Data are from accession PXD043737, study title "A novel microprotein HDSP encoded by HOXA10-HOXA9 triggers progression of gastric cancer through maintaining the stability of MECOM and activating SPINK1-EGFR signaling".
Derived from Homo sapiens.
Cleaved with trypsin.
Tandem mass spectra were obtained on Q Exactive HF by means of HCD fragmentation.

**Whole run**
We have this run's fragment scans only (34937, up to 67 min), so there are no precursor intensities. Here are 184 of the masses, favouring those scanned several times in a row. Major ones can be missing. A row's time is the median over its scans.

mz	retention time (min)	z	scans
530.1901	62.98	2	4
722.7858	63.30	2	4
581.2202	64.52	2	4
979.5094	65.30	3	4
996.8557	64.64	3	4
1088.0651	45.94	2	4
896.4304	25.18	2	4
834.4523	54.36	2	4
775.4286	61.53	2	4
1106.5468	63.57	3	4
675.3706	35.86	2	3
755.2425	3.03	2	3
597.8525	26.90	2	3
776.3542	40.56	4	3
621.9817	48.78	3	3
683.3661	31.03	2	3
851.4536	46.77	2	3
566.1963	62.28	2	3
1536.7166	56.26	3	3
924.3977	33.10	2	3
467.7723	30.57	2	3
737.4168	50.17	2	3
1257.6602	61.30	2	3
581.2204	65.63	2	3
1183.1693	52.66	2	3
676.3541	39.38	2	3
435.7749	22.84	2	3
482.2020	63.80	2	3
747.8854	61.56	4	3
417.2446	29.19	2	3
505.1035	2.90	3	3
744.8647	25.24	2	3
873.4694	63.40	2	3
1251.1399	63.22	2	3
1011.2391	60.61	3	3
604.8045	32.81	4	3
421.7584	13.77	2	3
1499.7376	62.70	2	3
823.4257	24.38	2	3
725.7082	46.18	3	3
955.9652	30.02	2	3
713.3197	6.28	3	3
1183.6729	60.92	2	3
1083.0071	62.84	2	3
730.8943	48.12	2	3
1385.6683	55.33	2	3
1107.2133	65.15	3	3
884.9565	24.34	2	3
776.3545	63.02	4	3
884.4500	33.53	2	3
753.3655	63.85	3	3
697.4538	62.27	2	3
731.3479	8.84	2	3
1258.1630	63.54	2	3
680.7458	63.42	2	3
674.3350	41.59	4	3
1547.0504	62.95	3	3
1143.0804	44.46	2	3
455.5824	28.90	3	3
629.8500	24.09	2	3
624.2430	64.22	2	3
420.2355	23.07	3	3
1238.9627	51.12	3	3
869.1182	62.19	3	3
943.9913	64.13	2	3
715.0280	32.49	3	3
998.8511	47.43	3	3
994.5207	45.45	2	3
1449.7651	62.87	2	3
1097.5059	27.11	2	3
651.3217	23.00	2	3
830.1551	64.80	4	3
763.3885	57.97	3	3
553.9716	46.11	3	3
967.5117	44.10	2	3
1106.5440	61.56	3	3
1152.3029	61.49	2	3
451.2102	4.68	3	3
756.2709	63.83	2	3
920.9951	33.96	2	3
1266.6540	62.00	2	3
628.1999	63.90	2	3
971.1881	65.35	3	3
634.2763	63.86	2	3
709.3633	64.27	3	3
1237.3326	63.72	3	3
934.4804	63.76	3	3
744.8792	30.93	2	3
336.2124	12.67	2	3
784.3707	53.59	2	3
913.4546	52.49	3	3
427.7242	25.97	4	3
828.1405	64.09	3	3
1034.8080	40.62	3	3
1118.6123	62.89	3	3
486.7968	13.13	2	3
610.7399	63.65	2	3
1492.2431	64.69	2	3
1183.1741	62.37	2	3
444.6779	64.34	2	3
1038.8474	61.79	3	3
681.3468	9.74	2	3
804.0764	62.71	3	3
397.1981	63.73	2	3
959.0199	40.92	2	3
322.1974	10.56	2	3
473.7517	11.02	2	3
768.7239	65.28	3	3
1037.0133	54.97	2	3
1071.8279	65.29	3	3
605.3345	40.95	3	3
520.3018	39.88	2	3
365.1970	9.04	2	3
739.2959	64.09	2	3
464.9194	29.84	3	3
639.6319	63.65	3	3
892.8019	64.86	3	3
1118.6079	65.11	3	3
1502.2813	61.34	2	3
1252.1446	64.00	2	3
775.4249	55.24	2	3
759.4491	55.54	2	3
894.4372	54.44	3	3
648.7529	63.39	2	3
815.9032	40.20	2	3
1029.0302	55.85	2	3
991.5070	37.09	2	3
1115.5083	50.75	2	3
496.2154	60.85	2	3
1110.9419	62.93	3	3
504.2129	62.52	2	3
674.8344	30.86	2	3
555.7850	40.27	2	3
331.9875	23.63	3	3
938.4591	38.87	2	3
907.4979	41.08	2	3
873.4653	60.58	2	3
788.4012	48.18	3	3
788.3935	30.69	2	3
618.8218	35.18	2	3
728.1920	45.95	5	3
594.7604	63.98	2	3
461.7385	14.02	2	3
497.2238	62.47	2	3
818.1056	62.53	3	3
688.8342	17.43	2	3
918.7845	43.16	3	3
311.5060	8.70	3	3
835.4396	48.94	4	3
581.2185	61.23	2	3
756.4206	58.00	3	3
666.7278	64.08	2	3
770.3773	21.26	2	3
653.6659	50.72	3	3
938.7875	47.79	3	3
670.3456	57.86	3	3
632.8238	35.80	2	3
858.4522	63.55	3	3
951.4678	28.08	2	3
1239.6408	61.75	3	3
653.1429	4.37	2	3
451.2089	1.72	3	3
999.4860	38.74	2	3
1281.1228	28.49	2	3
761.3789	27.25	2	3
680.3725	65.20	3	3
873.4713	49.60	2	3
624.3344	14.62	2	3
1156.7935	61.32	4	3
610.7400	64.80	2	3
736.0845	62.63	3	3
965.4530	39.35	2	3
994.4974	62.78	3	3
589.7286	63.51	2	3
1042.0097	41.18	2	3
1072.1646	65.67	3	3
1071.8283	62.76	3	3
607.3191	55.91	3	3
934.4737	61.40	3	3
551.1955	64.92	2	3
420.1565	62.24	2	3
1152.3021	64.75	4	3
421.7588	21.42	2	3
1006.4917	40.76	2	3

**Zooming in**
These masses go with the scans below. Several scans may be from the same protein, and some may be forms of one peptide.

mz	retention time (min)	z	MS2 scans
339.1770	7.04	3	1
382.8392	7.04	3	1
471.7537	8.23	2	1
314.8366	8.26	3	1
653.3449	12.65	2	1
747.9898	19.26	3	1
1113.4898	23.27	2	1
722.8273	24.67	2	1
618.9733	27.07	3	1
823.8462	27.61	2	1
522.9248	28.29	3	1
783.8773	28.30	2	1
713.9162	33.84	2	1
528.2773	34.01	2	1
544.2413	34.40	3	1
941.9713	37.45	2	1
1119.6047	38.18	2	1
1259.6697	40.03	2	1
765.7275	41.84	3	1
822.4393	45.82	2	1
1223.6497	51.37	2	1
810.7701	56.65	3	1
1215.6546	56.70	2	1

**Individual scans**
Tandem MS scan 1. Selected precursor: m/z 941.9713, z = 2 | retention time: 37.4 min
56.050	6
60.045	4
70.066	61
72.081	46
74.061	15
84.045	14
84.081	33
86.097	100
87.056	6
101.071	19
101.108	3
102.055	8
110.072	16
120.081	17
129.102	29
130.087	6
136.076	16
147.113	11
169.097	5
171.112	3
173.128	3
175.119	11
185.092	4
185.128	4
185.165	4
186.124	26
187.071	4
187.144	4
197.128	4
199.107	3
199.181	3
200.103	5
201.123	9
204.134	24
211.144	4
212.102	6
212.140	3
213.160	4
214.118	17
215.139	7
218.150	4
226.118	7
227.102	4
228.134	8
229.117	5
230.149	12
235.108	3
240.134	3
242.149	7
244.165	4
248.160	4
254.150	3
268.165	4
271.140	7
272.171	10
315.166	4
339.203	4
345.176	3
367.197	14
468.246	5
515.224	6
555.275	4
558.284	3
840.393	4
Proposed sequence: NVTKDHIMEIFSTYGK
Assignment confidence: confident
From: RNA-binding protein with serine-rich domain 1 (RNPS1, Q15287)
Ions assigned: 147.113 -> y1+, 204.134 -> y2+, 367.197 -> y3+, 468.246 -> y4+, 555.275 -> y5+, 214.118 -> b2+, 315.166 -> b3+, 558.284 -> b5+, 129.102 -> y1-H2O+, 130.087 -> y1-NH3+, 87.056 -> a1+, 186.124 -> a2+, 173.128 -> internal VT-CO, 201.123 -> internal VT, 212.140 -> internal TK-H2O, 230.149 -> internal TK, 235.108 -> internal FS, 345.176 -> internal TKD, 60.045 -> immonium S, 72.081 -> immonium V, 74.061 -> immonium T, 84.045 -> immonium E-H2O, 84.081 -> immonium K-NH3, 86.097 -> immonium L/I, 101.108 -> immonium K, 102.055 -> immonium E, 110.072 -> immonium H, 120.081 -> immonium F, 136.076 -> immonium Y

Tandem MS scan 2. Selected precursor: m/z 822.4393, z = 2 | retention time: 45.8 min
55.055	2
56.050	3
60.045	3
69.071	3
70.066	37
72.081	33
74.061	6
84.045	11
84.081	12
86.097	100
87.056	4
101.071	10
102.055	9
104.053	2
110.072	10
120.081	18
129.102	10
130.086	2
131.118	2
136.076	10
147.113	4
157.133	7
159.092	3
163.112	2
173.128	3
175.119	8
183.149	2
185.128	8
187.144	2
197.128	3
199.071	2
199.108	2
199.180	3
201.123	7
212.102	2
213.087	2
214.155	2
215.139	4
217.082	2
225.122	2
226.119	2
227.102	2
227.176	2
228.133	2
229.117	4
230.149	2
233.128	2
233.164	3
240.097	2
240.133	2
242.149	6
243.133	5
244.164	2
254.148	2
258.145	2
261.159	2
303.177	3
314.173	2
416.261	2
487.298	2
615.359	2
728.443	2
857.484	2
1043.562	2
Proposed sequence: ALESSLWELQALQR
Assignment confidence: confident
From: Nucleolar complex protein 4 homolog (NOC4L, Q9BVI4)
Ions assigned: 175.119 -> y1+, 303.177 -> y2+, 416.261 -> y3+, 487.298 -> y4+, 615.359 -> y5+, 728.443 -> y6+, 857.484 -> y7+, 1043.562 -> y8+, 185.128 -> b2+, 314.173 -> b3+, 157.133 -> a2+, 60.045 -> immonium S, 84.045 -> immonium E-H2O, 86.097 -> immonium L/I, 101.071 -> immonium Q, 102.055 -> immonium E, 159.092 -> immonium W

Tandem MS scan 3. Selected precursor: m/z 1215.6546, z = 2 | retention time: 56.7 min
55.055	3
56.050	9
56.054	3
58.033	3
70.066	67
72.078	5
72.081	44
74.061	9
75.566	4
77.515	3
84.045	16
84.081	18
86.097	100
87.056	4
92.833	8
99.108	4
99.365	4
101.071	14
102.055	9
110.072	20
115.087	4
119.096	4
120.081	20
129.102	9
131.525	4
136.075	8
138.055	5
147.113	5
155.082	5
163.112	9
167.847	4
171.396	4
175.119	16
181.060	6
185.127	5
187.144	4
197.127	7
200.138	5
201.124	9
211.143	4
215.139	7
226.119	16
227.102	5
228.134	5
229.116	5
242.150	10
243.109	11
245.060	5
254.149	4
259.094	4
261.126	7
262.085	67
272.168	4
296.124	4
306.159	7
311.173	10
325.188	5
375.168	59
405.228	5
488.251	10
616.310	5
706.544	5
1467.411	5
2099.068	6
Proposed sequence: NM[+15.9949]LLQNPQLAYALLQAQVVMR
Assignment confidence: probable
From: Cleavage stimulation factor subunit 2 (CSTF2, P33240) (or a close relative)
Ions assigned: 175.119 -> y1+, 306.159 -> y2+, 405.228 -> y3+, 262.085 -> b2+, 375.168 -> b3+, 488.251 -> b4+, 616.310 -> b5+, 245.060 -> b2-NH3+, 311.173 -> b3-CH4SO+, 87.056 -> a1+, 185.127 -> internal LA, 200.138 -> internal QV-CO, 226.119 -> internal PQ, 228.134 -> internal QV, 242.150 -> internal LQ, 243.109 -> internal QN, 261.126 -> internal M[+15.9949]L, 70.066 -> immonium P, 72.081 -> immonium V, 84.045 -> immonium Q-NH3, 86.097 -> immonium L/I, 101.071 -> immonium Q, 136.075 -> immonium Y

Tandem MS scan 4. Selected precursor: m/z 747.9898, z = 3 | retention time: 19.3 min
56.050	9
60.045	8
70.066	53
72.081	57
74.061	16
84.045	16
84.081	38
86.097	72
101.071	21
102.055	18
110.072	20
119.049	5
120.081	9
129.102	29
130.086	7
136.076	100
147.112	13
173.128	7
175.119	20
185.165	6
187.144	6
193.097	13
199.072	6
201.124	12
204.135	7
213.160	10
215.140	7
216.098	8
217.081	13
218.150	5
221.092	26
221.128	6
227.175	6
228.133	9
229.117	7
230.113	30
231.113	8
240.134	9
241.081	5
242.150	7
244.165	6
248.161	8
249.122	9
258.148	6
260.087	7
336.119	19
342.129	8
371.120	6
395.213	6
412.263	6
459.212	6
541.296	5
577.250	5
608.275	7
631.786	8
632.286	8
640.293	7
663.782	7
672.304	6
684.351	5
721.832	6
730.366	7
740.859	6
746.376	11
Proposed sequence: YGDSEFTVQSTTGHC[+71.0371]VHM[+15.9949]R
Assignment confidence: probable
From: Heterogeneous nuclear ribonucleoprotein F (HNRNPF, P52597)
Ions assigned: 175.119 -> y1+, 459.212 -> y3+, 230.113 -> y3++, 608.275 -> y10++, 672.304 -> y11++, 721.832 -> y12++, 221.092 -> b2+, 336.119 -> b3+, 395.213 -> y3-CH4SO+, 663.782 -> y11-NH3++, 193.097 -> a2+, 260.087 -> internal GDS, 60.045 -> immonium S, 72.081 -> immonium V, 74.061 -> immonium T, 84.045 -> immonium E-H2O, 101.071 -> immonium Q, 102.055 -> immonium E, 110.072 -> immonium H, 120.081 -> immonium F, 136.076 -> immonium Y

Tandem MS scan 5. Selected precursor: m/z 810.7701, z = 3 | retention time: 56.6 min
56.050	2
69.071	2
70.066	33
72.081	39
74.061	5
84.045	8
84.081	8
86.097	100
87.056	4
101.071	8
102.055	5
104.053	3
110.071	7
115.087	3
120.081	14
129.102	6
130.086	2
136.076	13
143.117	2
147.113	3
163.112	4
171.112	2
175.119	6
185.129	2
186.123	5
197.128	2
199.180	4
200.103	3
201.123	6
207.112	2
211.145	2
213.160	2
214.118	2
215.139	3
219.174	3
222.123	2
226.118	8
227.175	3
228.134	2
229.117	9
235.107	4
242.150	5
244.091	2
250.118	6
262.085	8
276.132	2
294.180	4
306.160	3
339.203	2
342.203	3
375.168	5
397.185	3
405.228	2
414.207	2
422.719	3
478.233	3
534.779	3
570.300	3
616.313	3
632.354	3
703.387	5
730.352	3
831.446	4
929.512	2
The same neutral mass as scan 3, in a different charge state and at about the same time. The peaks in common include scan 3's b2+, b3+, b5+, y1+, y2+ and y3+.
Proposed sequence: NM[+15.9949]LLQNPQLAYALLQAQVVMR
Assignment confidence: confident
From: Cleavage stimulation factor subunit 2 (CSTF2, P33240) (or a close relative)
Ions assigned: 175.119 -> y1+, 306.160 -> y2+, 405.228 -> y3+, 632.354 -> y5+, 703.387 -> y6+, 831.446 -> y7+, 262.085 -> b2+, 375.168 -> b3+, 616.313 -> b5+, 730.352 -> b6+, 87.056 -> a1+, 185.129 -> internal LA, 199.180 -> internal LL-CO, 200.103 -> internal QA, 207.112 -> internal AY-CO, 226.118 -> internal PQ, 227.175 -> internal LL, 228.134 -> internal QV, 235.107 -> internal AY, 242.150 -> internal LQ, 339.203 -> internal PQL, 70.066 -> immonium P, 72.081 -> immonium V, 84.045 -> immonium Q-NH3, 86.097 -> immonium L/I, 101.071 -> immonium Q, 104.053 -> immonium M, 136.076 -> immonium Y

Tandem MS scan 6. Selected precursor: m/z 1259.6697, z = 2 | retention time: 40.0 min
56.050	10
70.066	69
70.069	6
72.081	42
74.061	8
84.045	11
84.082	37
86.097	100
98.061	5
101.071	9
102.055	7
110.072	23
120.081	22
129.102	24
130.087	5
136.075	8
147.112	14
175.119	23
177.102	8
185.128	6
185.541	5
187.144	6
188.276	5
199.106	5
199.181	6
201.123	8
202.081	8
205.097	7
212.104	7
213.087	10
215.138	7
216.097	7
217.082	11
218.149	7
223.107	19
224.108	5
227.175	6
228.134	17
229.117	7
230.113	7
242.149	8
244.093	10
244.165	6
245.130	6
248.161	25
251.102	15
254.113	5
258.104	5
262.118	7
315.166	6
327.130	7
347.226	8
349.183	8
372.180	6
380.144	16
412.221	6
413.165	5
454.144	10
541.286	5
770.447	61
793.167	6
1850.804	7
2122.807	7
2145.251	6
Proposed sequence: IAAGLGPSYSGSLLLFDALRGHFR
Assignment confidence: unlikely
Ions assigned: 175.119 -> y1+, 185.128 -> b2+, 228.134 -> internal GLG, 242.149 -> internal AGL, 70.066 -> immonium P, 86.097 -> immonium L/I, 110.072 -> immonium H, 120.081 -> immonium F, 136.075 -> immonium Y

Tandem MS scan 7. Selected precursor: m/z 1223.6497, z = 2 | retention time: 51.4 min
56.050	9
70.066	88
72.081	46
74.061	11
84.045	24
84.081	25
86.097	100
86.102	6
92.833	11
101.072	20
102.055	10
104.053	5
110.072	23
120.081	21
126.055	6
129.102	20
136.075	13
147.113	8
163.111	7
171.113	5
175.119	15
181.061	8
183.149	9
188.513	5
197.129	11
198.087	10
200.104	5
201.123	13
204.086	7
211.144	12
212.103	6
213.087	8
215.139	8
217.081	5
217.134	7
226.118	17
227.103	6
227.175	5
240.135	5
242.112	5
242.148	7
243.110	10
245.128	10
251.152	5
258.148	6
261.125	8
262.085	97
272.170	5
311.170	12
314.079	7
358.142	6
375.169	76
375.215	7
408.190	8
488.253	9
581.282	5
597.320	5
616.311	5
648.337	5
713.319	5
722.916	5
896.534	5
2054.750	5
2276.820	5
Against scan 3, this peptide measures about 15.99 Da heavier. The peaks in common include that scan's b2+, b3+, b4+, b5+ and y1+.
Proposed sequence: NM[+15.9949]LLQNPQLAYALLQAQVVM[+15.9949]R
Assignment confidence: probable
From: Cleavage stimulation factor subunit 2 (CSTF2, P33240) (or a close relative)
Ions assigned: 175.119 -> y1+, 262.085 -> b2+, 375.169 -> b3+, 488.253 -> b4+, 616.311 -> b5+, 896.534 -> y8-CH4SO+, 198.087 -> b2-CH4SO+, 311.170 -> b3-CH4SO+, 358.142 -> b3-NH3+, 200.104 -> internal QA, 212.103 -> internal NP, 226.118 -> internal PQ, 227.175 -> internal LL, 242.148 -> internal LQ, 243.110 -> internal QN, 261.125 -> internal M[+15.9949]L, 70.066 -> immonium P, 72.081 -> immonium V, 84.045 -> immonium Q-NH3, 86.097 -> immonium L/I, 101.072 -> immonium Q, 104.053 -> immonium M, 136.075 -> immonium Y

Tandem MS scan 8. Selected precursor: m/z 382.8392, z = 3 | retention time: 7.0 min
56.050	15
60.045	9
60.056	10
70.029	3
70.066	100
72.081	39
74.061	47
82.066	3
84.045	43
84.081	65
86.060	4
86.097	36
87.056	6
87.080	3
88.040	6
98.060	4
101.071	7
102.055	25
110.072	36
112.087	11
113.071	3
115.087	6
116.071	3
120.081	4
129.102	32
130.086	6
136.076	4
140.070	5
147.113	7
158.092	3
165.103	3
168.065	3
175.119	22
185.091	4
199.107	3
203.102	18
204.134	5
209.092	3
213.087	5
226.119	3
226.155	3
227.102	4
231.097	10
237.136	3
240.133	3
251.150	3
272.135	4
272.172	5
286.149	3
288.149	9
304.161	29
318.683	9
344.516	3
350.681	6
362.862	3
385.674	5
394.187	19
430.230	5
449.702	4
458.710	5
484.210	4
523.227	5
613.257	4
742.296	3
Proposed sequence: TEEPDRDER
Assignment confidence: confident
From: Luc7-like protein 3 (LUC7L3, O95232)
Ions assigned: 175.119 -> y1+, 304.161 -> y2+, 288.149 -> y4++, 394.187 -> y6++, 458.710 -> y7++, 523.227 -> y8++, 231.097 -> b2+, 158.092 -> y1-NH3+, 286.149 -> y2-H2O+, 385.674 -> y6-NH3++, 449.702 -> y7-H2O++, 213.087 -> b2-H2O+, 74.061 -> a1+, 203.102 -> a2+, 613.257 -> internal PDRDE, 70.066 -> immonium P, 84.045 -> immonium E-H2O, 88.040 -> immonium D, 102.055 -> immonium E, 112.087 -> immonium R-NH3

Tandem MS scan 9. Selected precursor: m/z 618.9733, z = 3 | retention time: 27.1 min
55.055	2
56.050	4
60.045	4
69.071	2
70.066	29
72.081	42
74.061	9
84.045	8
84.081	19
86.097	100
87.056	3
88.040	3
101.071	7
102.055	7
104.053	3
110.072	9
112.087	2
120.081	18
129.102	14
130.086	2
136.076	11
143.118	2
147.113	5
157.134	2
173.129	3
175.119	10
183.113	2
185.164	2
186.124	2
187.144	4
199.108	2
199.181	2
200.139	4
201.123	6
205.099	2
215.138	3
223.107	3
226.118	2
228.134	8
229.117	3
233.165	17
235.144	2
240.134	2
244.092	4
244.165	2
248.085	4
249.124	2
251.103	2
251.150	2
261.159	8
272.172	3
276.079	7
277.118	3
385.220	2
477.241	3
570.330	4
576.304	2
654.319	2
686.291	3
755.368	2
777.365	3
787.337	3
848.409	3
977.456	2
Proposed sequence: DLRPGDTVTITC[+71.0371]SSYR
Assignment confidence: probable
From: CD276 antigen (CD276, Q5ZPR3)
Ions assigned: 175.119 -> y1+, 686.291 -> y5+, 787.337 -> y6+, 229.117 -> b2+, 385.220 -> b3+, 654.319 -> b6+, 755.368 -> b7+, 576.304 -> b11-H2O++, 88.040 -> a1+, 201.123 -> a2+, 187.144 -> internal TI-CO, 215.138 -> internal TI, 223.107 -> internal SY-CO, 251.103 -> internal SY, 60.045 -> immonium S, 70.066 -> immonium P, 72.081 -> immonium V, 74.061 -> immonium T, 86.097 -> immonium L/I, 112.087 -> immonium R-NH3, 136.076 -> immonium Y

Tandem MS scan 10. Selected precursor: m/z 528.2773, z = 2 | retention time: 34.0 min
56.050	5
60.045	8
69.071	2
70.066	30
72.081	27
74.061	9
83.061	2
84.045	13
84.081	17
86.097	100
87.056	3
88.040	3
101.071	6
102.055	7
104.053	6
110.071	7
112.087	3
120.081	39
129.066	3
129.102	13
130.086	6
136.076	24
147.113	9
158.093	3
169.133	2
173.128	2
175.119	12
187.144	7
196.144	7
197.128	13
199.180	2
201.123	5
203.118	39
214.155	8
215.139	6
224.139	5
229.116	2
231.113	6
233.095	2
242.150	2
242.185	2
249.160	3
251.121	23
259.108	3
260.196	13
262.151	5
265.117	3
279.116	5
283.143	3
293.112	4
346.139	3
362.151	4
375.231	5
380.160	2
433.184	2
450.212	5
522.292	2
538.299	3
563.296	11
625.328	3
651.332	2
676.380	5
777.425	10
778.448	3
Proposed sequence: FMTILC[+71.0371]TR
Assignment confidence: confident
From: Annexin A6 (ANXA6, P08133)
Ions assigned: 175.119 -> y1+, 450.212 -> y3+, 563.296 -> y4+, 676.380 -> y5+, 777.425 -> y6+, 279.116 -> b2+, 380.160 -> b3+, 158.093 -> y1-NH3+, 433.184 -> y3-NH3+, 362.151 -> b3-H2O+, 251.121 -> a2+, 74.061 -> immonium T, 86.097 -> immonium L/I, 104.053 -> immonium M, 112.087 -> immonium R-NH3, 120.081 -> immonium F

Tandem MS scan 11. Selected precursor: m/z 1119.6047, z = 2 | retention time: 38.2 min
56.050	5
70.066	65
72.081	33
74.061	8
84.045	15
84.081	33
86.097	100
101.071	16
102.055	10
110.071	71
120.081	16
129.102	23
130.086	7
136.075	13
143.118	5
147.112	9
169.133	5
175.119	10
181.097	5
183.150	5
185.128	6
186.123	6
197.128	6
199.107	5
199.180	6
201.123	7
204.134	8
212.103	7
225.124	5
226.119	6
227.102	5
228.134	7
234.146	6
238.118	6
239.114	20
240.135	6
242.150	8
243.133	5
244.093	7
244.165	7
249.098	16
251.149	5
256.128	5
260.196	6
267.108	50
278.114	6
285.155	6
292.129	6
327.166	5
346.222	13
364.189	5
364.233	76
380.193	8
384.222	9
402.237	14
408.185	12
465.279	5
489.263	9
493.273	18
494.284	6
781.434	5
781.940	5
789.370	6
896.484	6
Proposed sequence: LIHEPSAALLAYGIGQDSPTGK
Assignment confidence: probable
From: Heat shock 70 kDa protein 14 (HSPA14, Q0VDF9)
Ions assigned: 147.112 -> y1+, 204.134 -> y2+, 402.237 -> y4+, 489.263 -> y5+, 789.370 -> y8+, 364.233 -> b3+, 493.273 -> b4+, 129.102 -> y1-H2O+, 130.086 -> y1-NH3+, 186.123 -> y2-H2O+, 384.222 -> y4-H2O+, 346.222 -> b3-H2O+, 199.180 -> a2+, 465.279 -> a4+, 181.097 -> internal PT-H2O, 185.128 -> internal AL, 199.107 -> internal PT, 227.102 -> internal EP, 228.134 -> internal GIG, 238.118 -> internal PSA-H2O, 239.114 -> internal HE-CO, 244.093 -> internal QD, 249.098 -> internal HE-H2O, 251.149 -> internal IH, 256.128 -> internal PSA, 267.108 -> internal HE, 292.129 -> internal AYG, 327.166 -> internal PSAA, 380.193 -> internal IHE, 70.066 -> immonium P, 74.061 -> immonium T, 84.045 -> immonium E-H2O, 84.081 -> immonium K-NH3, 86.097 -> immonium L/I, 101.071 -> immonium Q, 102.055 -> immonium E, 110.071 -> immonium H, 136.075 -> immonium Y

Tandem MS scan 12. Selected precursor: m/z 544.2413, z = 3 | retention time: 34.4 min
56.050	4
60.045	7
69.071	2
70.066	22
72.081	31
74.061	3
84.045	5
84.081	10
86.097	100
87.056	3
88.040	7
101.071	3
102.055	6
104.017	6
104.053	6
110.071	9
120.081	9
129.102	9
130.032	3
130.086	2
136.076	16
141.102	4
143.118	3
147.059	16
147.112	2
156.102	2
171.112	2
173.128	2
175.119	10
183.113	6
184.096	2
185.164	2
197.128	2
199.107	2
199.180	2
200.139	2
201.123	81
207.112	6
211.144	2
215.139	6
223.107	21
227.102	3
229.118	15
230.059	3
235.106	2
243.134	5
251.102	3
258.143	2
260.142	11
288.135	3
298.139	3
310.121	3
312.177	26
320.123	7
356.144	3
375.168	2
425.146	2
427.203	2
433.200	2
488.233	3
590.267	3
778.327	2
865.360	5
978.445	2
Proposed sequence: DLSYC[+71.0371]LSGMYDHR
Assignment confidence: confident
From: Heterogeneous nuclear ribonucleoprotein F (HNRNPF, P52597)
Ions assigned: 175.119 -> y1+, 312.177 -> y2+, 427.203 -> y3+, 590.267 -> y4+, 778.327 -> y6+, 865.360 -> y7+, 978.445 -> y8+, 229.118 -> b2+, 298.139 -> b3-H2O+, 88.040 -> a1+, 201.123 -> a2+, 223.107 -> internal SY-CO, 251.102 -> internal SY, 258.143 -> internal LSG, 260.142 -> internal C[+71.0371]L-CO, 288.135 -> internal C[+71.0371]L, 375.168 -> internal C[+71.0371]LS, 425.146 -> internal SYC[+71.0371], 60.045 -> immonium S, 86.097 -> immonium L/I, 104.053 -> immonium M, 110.071 -> immonium H, 136.076 -> immonium Y

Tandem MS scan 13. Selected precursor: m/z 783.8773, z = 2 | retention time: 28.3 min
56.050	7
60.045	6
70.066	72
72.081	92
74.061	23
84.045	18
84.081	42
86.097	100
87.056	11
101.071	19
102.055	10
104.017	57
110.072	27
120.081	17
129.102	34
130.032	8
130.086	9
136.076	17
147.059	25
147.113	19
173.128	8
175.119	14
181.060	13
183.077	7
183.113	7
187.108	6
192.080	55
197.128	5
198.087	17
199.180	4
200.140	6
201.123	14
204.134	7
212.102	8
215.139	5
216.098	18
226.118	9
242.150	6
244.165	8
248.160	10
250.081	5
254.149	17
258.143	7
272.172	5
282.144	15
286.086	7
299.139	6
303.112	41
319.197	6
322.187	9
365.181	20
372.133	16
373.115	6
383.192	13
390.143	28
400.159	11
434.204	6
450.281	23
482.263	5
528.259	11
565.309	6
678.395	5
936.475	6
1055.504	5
Proposed sequence: C[+71.0371]QSLQEELDFRK
Assignment confidence: confident
From: Lamin-B2 (LMNB2, Q03252)
Ions assigned: 147.113 -> y1+, 450.281 -> y3+, 565.309 -> y4+, 678.395 -> y5+, 936.475 -> y7+, 303.112 -> b2+, 390.143 -> b3+, 129.102 -> y1-H2O+, 130.086 -> y1-NH3+, 286.086 -> b2-NH3+, 372.133 -> b3-H2O+, 373.115 -> b3-NH3+, 147.059 -> a1+, 60.045 -> immonium S, 84.045 -> immonium E-H2O, 84.081 -> immonium K-NH3, 86.097 -> immonium L/I, 101.071 -> immonium Q, 102.055 -> immonium E, 120.081 -> immonium F

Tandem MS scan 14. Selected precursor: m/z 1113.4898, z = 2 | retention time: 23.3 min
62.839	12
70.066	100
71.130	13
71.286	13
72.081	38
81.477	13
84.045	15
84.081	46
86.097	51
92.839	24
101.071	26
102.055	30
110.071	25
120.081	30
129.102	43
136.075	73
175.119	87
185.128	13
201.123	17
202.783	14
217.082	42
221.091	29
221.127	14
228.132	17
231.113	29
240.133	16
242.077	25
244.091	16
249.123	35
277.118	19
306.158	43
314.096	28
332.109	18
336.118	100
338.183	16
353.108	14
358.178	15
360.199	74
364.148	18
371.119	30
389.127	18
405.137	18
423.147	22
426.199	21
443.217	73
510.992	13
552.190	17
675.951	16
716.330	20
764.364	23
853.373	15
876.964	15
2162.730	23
Compared with scan 4, this peptide measures about 15.98 Da lighter. Recurring here: that scan's b2+, b3+ and y1+.
Proposed sequence: YGDSEFTVQSTTGHC[+71.0371]VHMR
Assignment confidence: confident
From: Heterogeneous nuclear ribonucleoprotein F (HNRNPF, P52597)
Ions assigned: 175.119 -> y1+, 306.158 -> y2+, 443.217 -> y3+, 716.330 -> y5+, 764.364 -> y13++, 221.091 -> b2+, 336.118 -> b3+, 423.147 -> b4+, 552.190 -> b5+, 405.137 -> b4-H2O+, 314.096 -> internal DSE-H2O, 332.109 -> internal DSE, 364.148 -> internal SEF, 389.127 -> internal GDSE, 72.081 -> immonium V, 84.045 -> immonium E-H2O, 101.071 -> immonium Q, 102.055 -> immonium E, 110.071 -> immonium H, 120.081 -> immonium F, 136.075 -> immonium Y

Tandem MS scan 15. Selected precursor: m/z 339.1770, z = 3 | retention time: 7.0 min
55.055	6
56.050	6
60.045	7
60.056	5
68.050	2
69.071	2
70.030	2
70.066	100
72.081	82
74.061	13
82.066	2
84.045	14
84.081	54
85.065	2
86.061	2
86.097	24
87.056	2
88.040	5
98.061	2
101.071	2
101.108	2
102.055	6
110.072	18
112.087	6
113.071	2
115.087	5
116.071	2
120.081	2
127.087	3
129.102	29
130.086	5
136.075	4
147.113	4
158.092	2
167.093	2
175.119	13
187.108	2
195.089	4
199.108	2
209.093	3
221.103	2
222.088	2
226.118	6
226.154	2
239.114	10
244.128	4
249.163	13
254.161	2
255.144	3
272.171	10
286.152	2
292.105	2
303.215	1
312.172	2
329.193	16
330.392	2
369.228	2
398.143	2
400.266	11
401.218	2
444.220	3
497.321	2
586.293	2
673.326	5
Proposed sequence: VDKSAADGPR
Assignment confidence: confident
From: Phenylalanine--tRNA ligase alpha subunit (FARSA, Q9Y285)
Ions assigned: 175.119 -> y1+, 272.171 -> y2+, 329.193 -> y3+, 444.220 -> y4+, 586.293 -> y6+, 673.326 -> y7+, 401.218 -> y8++, 158.092 -> y1-NH3+, 254.161 -> y2-H2O+, 255.144 -> y2-NH3+, 187.108 -> a2+, 244.128 -> internal DK, 60.045 -> immonium S, 70.066 -> immonium P, 72.081 -> immonium V, 84.081 -> immonium K-NH3, 88.040 -> immonium D, 101.108 -> immonium K, 112.087 -> immonium R-NH3

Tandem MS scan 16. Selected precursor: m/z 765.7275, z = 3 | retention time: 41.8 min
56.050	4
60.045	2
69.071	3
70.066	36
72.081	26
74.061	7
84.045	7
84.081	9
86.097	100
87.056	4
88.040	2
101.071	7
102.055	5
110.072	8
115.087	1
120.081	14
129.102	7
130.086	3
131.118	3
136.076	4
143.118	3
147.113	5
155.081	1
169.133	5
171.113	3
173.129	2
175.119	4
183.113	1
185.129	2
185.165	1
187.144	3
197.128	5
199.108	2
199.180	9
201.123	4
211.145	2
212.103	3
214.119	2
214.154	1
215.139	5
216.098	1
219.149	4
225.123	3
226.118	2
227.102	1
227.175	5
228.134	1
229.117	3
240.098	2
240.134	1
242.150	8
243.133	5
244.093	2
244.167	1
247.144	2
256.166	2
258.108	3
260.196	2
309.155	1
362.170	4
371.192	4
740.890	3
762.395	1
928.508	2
Proposed sequence: no peptide assigned

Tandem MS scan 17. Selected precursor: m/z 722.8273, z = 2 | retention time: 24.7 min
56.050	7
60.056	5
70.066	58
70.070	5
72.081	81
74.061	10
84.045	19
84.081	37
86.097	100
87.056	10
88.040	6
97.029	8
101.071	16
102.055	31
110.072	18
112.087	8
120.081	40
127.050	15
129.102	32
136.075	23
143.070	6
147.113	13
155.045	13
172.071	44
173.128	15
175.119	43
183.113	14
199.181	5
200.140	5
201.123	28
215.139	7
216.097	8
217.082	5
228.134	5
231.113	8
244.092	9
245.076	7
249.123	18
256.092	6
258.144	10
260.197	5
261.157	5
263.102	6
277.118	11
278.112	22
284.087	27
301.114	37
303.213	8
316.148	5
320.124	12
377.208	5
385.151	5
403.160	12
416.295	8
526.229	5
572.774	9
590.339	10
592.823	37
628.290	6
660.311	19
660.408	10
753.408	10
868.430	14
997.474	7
Proposed sequence: GNEFEDYC[+71.0371]LKR
Assignment confidence: confident
From: Probable ATP-dependent RNA helicase DDX6 (DDX6, P26196)
Ions assigned: 175.119 -> y1+, 303.213 -> y2+, 416.295 -> y3+, 590.339 -> y4+, 753.408 -> y5+, 377.208 -> y5++, 868.430 -> y6+, 997.474 -> y7+, 572.774 -> y8++, 172.071 -> b2+, 301.114 -> b3+, 628.290 -> y9-H2O++, 155.045 -> b2-NH3+, 284.087 -> b3-NH3+, 84.045 -> immonium E-H2O, 84.081 -> immonium K-NH3, 86.097 -> immonium L/I, 87.056 -> immonium N, 88.040 -> immonium D, 102.055 -> immonium E, 112.087 -> immonium R-NH3, 120.081 -> immonium F, 136.075 -> immonium Y

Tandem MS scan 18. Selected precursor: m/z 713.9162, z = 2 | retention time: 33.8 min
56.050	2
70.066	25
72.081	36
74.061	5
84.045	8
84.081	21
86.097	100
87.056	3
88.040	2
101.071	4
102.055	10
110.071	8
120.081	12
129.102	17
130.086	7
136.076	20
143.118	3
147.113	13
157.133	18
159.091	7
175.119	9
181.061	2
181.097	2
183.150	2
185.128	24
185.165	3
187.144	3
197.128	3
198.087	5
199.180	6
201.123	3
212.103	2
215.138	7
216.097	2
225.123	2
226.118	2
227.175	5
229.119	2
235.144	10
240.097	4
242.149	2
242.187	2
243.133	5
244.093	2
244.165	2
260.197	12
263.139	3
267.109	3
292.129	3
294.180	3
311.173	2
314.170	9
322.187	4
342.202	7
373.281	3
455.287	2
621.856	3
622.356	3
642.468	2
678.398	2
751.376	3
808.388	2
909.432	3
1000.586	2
Proposed sequence: ALELENDRLLLK
Assignment confidence: confident
From: Lamin-B2 (LMNB2, Q03252)
Ions assigned: 147.113 -> y1+, 260.197 -> y2+, 373.281 -> y3+, 642.468 -> y5+, 1000.586 -> y8+, 621.856 -> y10++, 678.398 -> y11++, 185.128 -> b2+, 314.170 -> b3+, 129.102 -> y1-H2O+, 130.086 -> y1-NH3+, 242.187 -> y2-H2O+, 157.133 -> a2+, 84.045 -> immonium E-H2O, 84.081 -> immonium K-NH3, 86.097 -> immonium L/I, 87.056 -> immonium N, 88.040 -> immonium D, 102.055 -> immonium E, 622.356 -> y10++ iso1

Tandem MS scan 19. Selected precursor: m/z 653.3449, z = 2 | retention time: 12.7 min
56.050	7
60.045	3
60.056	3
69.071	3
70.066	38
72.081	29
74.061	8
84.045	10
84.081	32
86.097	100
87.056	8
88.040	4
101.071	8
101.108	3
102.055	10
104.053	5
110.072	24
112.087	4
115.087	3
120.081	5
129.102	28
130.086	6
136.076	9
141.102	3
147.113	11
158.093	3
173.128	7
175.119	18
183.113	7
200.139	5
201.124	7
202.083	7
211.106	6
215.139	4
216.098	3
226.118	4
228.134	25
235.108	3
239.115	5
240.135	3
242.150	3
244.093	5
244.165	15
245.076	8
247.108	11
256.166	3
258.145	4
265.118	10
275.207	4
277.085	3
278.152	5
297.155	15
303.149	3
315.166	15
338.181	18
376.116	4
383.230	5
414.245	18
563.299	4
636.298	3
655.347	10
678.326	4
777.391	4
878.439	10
Proposed sequence: INSITVDNC[+71.0371]KK
Assignment confidence: confident
From: Adenylyl cyclase-associated protein 1 (CAP1, Q01518)
Ions assigned: 147.113 -> y1+, 275.207 -> y2+, 563.299 -> y4+, 678.326 -> y5+, 777.391 -> y6+, 878.439 -> y7+, 228.134 -> b2+, 315.166 -> b3+, 129.102 -> y1-H2O+, 130.086 -> y1-NH3+, 211.106 -> b2-NH3+, 297.155 -> b3-H2O+, 200.139 -> a2+, 60.045 -> immonium S, 72.081 -> immonium V, 74.061 -> immonium T, 84.081 -> immonium K-NH3, 86.097 -> immonium L/I, 87.056 -> immonium N, 88.040 -> immonium D, 101.108 -> immonium K

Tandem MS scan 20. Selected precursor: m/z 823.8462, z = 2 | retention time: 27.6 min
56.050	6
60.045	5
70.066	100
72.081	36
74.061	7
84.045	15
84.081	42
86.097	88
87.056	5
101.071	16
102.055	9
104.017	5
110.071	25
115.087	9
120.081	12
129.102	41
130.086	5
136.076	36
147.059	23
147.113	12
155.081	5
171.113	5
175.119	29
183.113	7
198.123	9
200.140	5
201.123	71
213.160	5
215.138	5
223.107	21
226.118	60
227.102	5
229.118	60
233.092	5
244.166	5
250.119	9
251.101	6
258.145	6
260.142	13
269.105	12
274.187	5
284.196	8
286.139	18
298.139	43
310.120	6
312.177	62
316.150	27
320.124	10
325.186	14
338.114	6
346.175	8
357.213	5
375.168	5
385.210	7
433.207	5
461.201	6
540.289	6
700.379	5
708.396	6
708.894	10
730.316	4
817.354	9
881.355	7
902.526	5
Against scan 12, this peptide measures about 15.98 Da heavier. The peaks in common include that scan's b2+, y1+ and y2+. Moved by the same mass: scan 12's y7+ to 881.355.
Proposed sequence: DLSYC[+71.0371]LSGM[+15.9949]YDHR
Assignment confidence: probable
From: Heterogeneous nuclear ribonucleoprotein F (HNRNPF, P52597)
Ions assigned: 175.119 -> y1+, 312.177 -> y2+, 881.355 -> y7+, 229.118 -> b2+, 316.150 -> b3+, 817.354 -> y7-CH4SO+, 298.139 -> b3-H2O+, 461.201 -> b4-H2O+, 201.123 -> a2+, 223.107 -> internal SY-CO, 233.092 -> internal SY-H2O, 251.101 -> internal SY, 258.145 -> internal LSG, 310.120 -> internal YC[+71.0371]-CO, 338.114 -> internal YC[+71.0371], 375.168 -> internal C[+71.0371]LS, 60.045 -> immonium S, 86.097 -> immonium L/I, 110.071 -> immonium H, 136.076 -> immonium Y

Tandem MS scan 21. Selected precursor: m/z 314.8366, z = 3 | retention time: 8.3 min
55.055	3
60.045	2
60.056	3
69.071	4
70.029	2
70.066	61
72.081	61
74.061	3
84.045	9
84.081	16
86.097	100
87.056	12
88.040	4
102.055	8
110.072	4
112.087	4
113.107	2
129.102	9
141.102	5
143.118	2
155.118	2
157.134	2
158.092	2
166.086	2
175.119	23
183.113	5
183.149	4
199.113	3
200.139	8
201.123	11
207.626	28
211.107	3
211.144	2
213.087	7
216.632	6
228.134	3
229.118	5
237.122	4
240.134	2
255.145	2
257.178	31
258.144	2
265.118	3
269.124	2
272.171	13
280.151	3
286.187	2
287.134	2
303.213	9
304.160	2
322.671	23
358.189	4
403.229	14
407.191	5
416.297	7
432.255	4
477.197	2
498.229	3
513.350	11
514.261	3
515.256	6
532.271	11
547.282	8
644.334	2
Proposed sequence: NLAPDEKR
Assignment confidence: confident
From: Luc7-like protein 3 (LUC7L3, O95232)
Ions assigned: 175.119 -> y1+, 303.213 -> y2+, 432.255 -> y3+, 216.632 -> y3++, 547.282 -> y4+, 644.334 -> y5+, 322.671 -> y5++, 358.189 -> y6++, 228.134 -> b2+, 158.092 -> y1-NH3+, 286.187 -> y2-NH3+, 207.626 -> y3-H2O++, 211.107 -> b2-NH3+, 87.056 -> a1+, 200.139 -> a2+, 213.087 -> internal PD, 240.134 -> internal EK-H2O, 258.144 -> internal EK, 70.066 -> immonium P, 84.045 -> immonium E-H2O, 84.081 -> immonium K-NH3, 86.097 -> immonium L/I, 88.040 -> immonium D, 102.055 -> immonium E, 112.087 -> immonium R-NH3

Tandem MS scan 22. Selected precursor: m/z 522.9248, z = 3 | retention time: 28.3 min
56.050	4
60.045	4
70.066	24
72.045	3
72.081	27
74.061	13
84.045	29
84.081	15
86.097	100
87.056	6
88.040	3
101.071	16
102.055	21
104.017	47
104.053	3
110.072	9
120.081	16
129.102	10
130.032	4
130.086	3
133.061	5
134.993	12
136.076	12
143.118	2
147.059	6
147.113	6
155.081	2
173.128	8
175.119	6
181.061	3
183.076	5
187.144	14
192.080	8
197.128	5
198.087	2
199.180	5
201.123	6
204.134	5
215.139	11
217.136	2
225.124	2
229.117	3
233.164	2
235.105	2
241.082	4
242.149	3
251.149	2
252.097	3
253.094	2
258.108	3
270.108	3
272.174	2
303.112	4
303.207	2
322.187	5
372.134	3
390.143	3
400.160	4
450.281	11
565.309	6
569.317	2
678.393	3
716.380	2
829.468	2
The same neutral mass as scan 13, in a different charge state and at about the same time. Shared peaks include that scan's b2+, b3+, y1+, y3+, y4+ and y5+.
Proposed sequence: C[+71.0371]QSLQEELDFRK
Assignment confidence: confident
From: Lamin-B2 (LMNB2, Q03252)
Ions assigned: 147.113 -> y1+, 74.061 -> y1++, 450.281 -> y3+, 565.309 -> y4+, 678.393 -> y5+, 303.112 -> b2+, 390.143 -> b3+, 129.102 -> y1-H2O+, 130.086 -> y1-NH3+, 372.134 -> b3-H2O+, 147.059 -> a1+, 60.045 -> immonium S, 84.045 -> immonium E-H2O, 84.081 -> immonium K-NH3, 86.097 -> immonium L/I, 88.040 -> immonium D, 101.071 -> immonium Q, 102.055 -> immonium E, 120.081 -> immonium F

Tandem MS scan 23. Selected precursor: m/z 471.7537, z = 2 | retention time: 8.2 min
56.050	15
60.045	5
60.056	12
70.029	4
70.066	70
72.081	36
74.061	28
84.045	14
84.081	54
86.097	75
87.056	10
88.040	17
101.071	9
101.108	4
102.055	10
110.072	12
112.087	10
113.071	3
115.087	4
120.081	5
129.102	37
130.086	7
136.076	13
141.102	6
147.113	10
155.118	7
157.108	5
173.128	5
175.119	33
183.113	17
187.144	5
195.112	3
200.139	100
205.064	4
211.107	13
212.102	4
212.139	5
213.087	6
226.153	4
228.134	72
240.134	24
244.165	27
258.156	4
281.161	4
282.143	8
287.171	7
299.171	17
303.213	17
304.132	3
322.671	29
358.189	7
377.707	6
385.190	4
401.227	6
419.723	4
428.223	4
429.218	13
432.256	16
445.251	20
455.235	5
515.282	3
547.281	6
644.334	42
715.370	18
The same neutral mass as scan 21, at another charge and at about the same time. The peaks in common include that scan's b2+, y1+, y2+, y3+, y4+, y5+, y5++ and y6++.
Proposed sequence: NLAPDEKR
Assignment confidence: confident
From: Luc7-like protein 3 (LUC7L3, O95232)
Ions assigned: 175.119 -> y1+, 303.213 -> y2+, 432.256 -> y3+, 547.281 -> y4+, 644.334 -> y5+, 322.671 -> y5++, 715.370 -> y6+, 358.189 -> y6++, 228.134 -> b2+, 299.171 -> b3+, 157.108 -> y1-H2O+, 211.107 -> b2-NH3+, 281.161 -> b3-H2O+, 282.143 -> b3-NH3+, 87.056 -> a1+, 200.139 -> a2+, 213.087 -> internal PD, 70.066 -> immonium P, 84.045 -> immonium E-H2O, 84.081 -> immonium K-NH3, 86.097 -> immonium L/I, 88.040 -> immonium D, 101.108 -> immonium K, 102.055 -> immonium E, 112.087 -> immonium R-NH3

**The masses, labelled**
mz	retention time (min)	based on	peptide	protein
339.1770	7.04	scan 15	VDKSAADGPR	FARSA
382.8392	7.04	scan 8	TEEPDRDER	LUC7L3
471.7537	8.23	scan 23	NLAPDEKR	LUC7L3
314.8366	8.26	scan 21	NLAPDEKR	LUC7L3
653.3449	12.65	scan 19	INSITVDNC[+71.0371]KK	CAP1
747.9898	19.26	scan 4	YGDSEFTVQSTTGHC[+71.0371]VHM[+15.9949]R	HNRNPF
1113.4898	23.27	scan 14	YGDSEFTVQSTTGHC[+71.0371]VHMR	HNRNPF
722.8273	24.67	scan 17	GNEFEDYC[+71.0371]LKR	DDX6
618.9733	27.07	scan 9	DLRPGDTVTITC[+71.0371]SSYR	CD276
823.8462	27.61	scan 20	DLSYC[+71.0371]LSGM[+15.9949]YDHR	HNRNPF
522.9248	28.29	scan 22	C[+71.0371]QSLQEELDFRK	LMNB2
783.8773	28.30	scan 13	C[+71.0371]QSLQEELDFRK	LMNB2
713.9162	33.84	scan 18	ALELENDRLLLK	LMNB2
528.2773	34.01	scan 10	FMTILC[+71.0371]TR	ANXA6
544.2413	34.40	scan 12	DLSYC[+71.0371]LSGMYDHR	HNRNPF
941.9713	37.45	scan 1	NVTKDHIMEIFSTYGK	RNPS1
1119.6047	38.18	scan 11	LIHEPSAALLAYGIGQDSPTGK	HSPA14
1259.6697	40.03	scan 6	IAAGLGPSYSGSLLLFDALRGHFR (only a guess)	-
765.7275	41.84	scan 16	unassigned	-
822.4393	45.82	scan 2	ALESSLWELQALQR	NOC4L
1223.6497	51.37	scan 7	NM[+15.9949]LLQNPQLAYALLQAQVVM[+15.9949]R	CSTF2 (or a close relative)
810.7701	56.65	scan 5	NM[+15.9949]LLQNPQLAYALLQAQVVMR	CSTF2 (or a close relative)
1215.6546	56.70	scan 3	NM[+15.9949]LLQNPQLAYALLQAQVVMR	CSTF2 (or a close relative)

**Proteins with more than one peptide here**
- Scans 4, 12, 14 and 20: 2 peptides of Heterogeneous nuclear ribonucleoprotein F (HNRNPF, P52597). These scans cover residues 263-294 of its 415 residues.
- Scans 8, 21 and 23: 2 peptides of Luc7-like protein 3 (LUC7L3, O95232). These scans cover residues 17-24 and 238-246 of its 432 residues.
- Scans 13, 18 and 22: 2 peptides of Lamin-B2 (LMNB2, Q03252). These scans cover residues 66-77 and 212-223 of its 620 residues.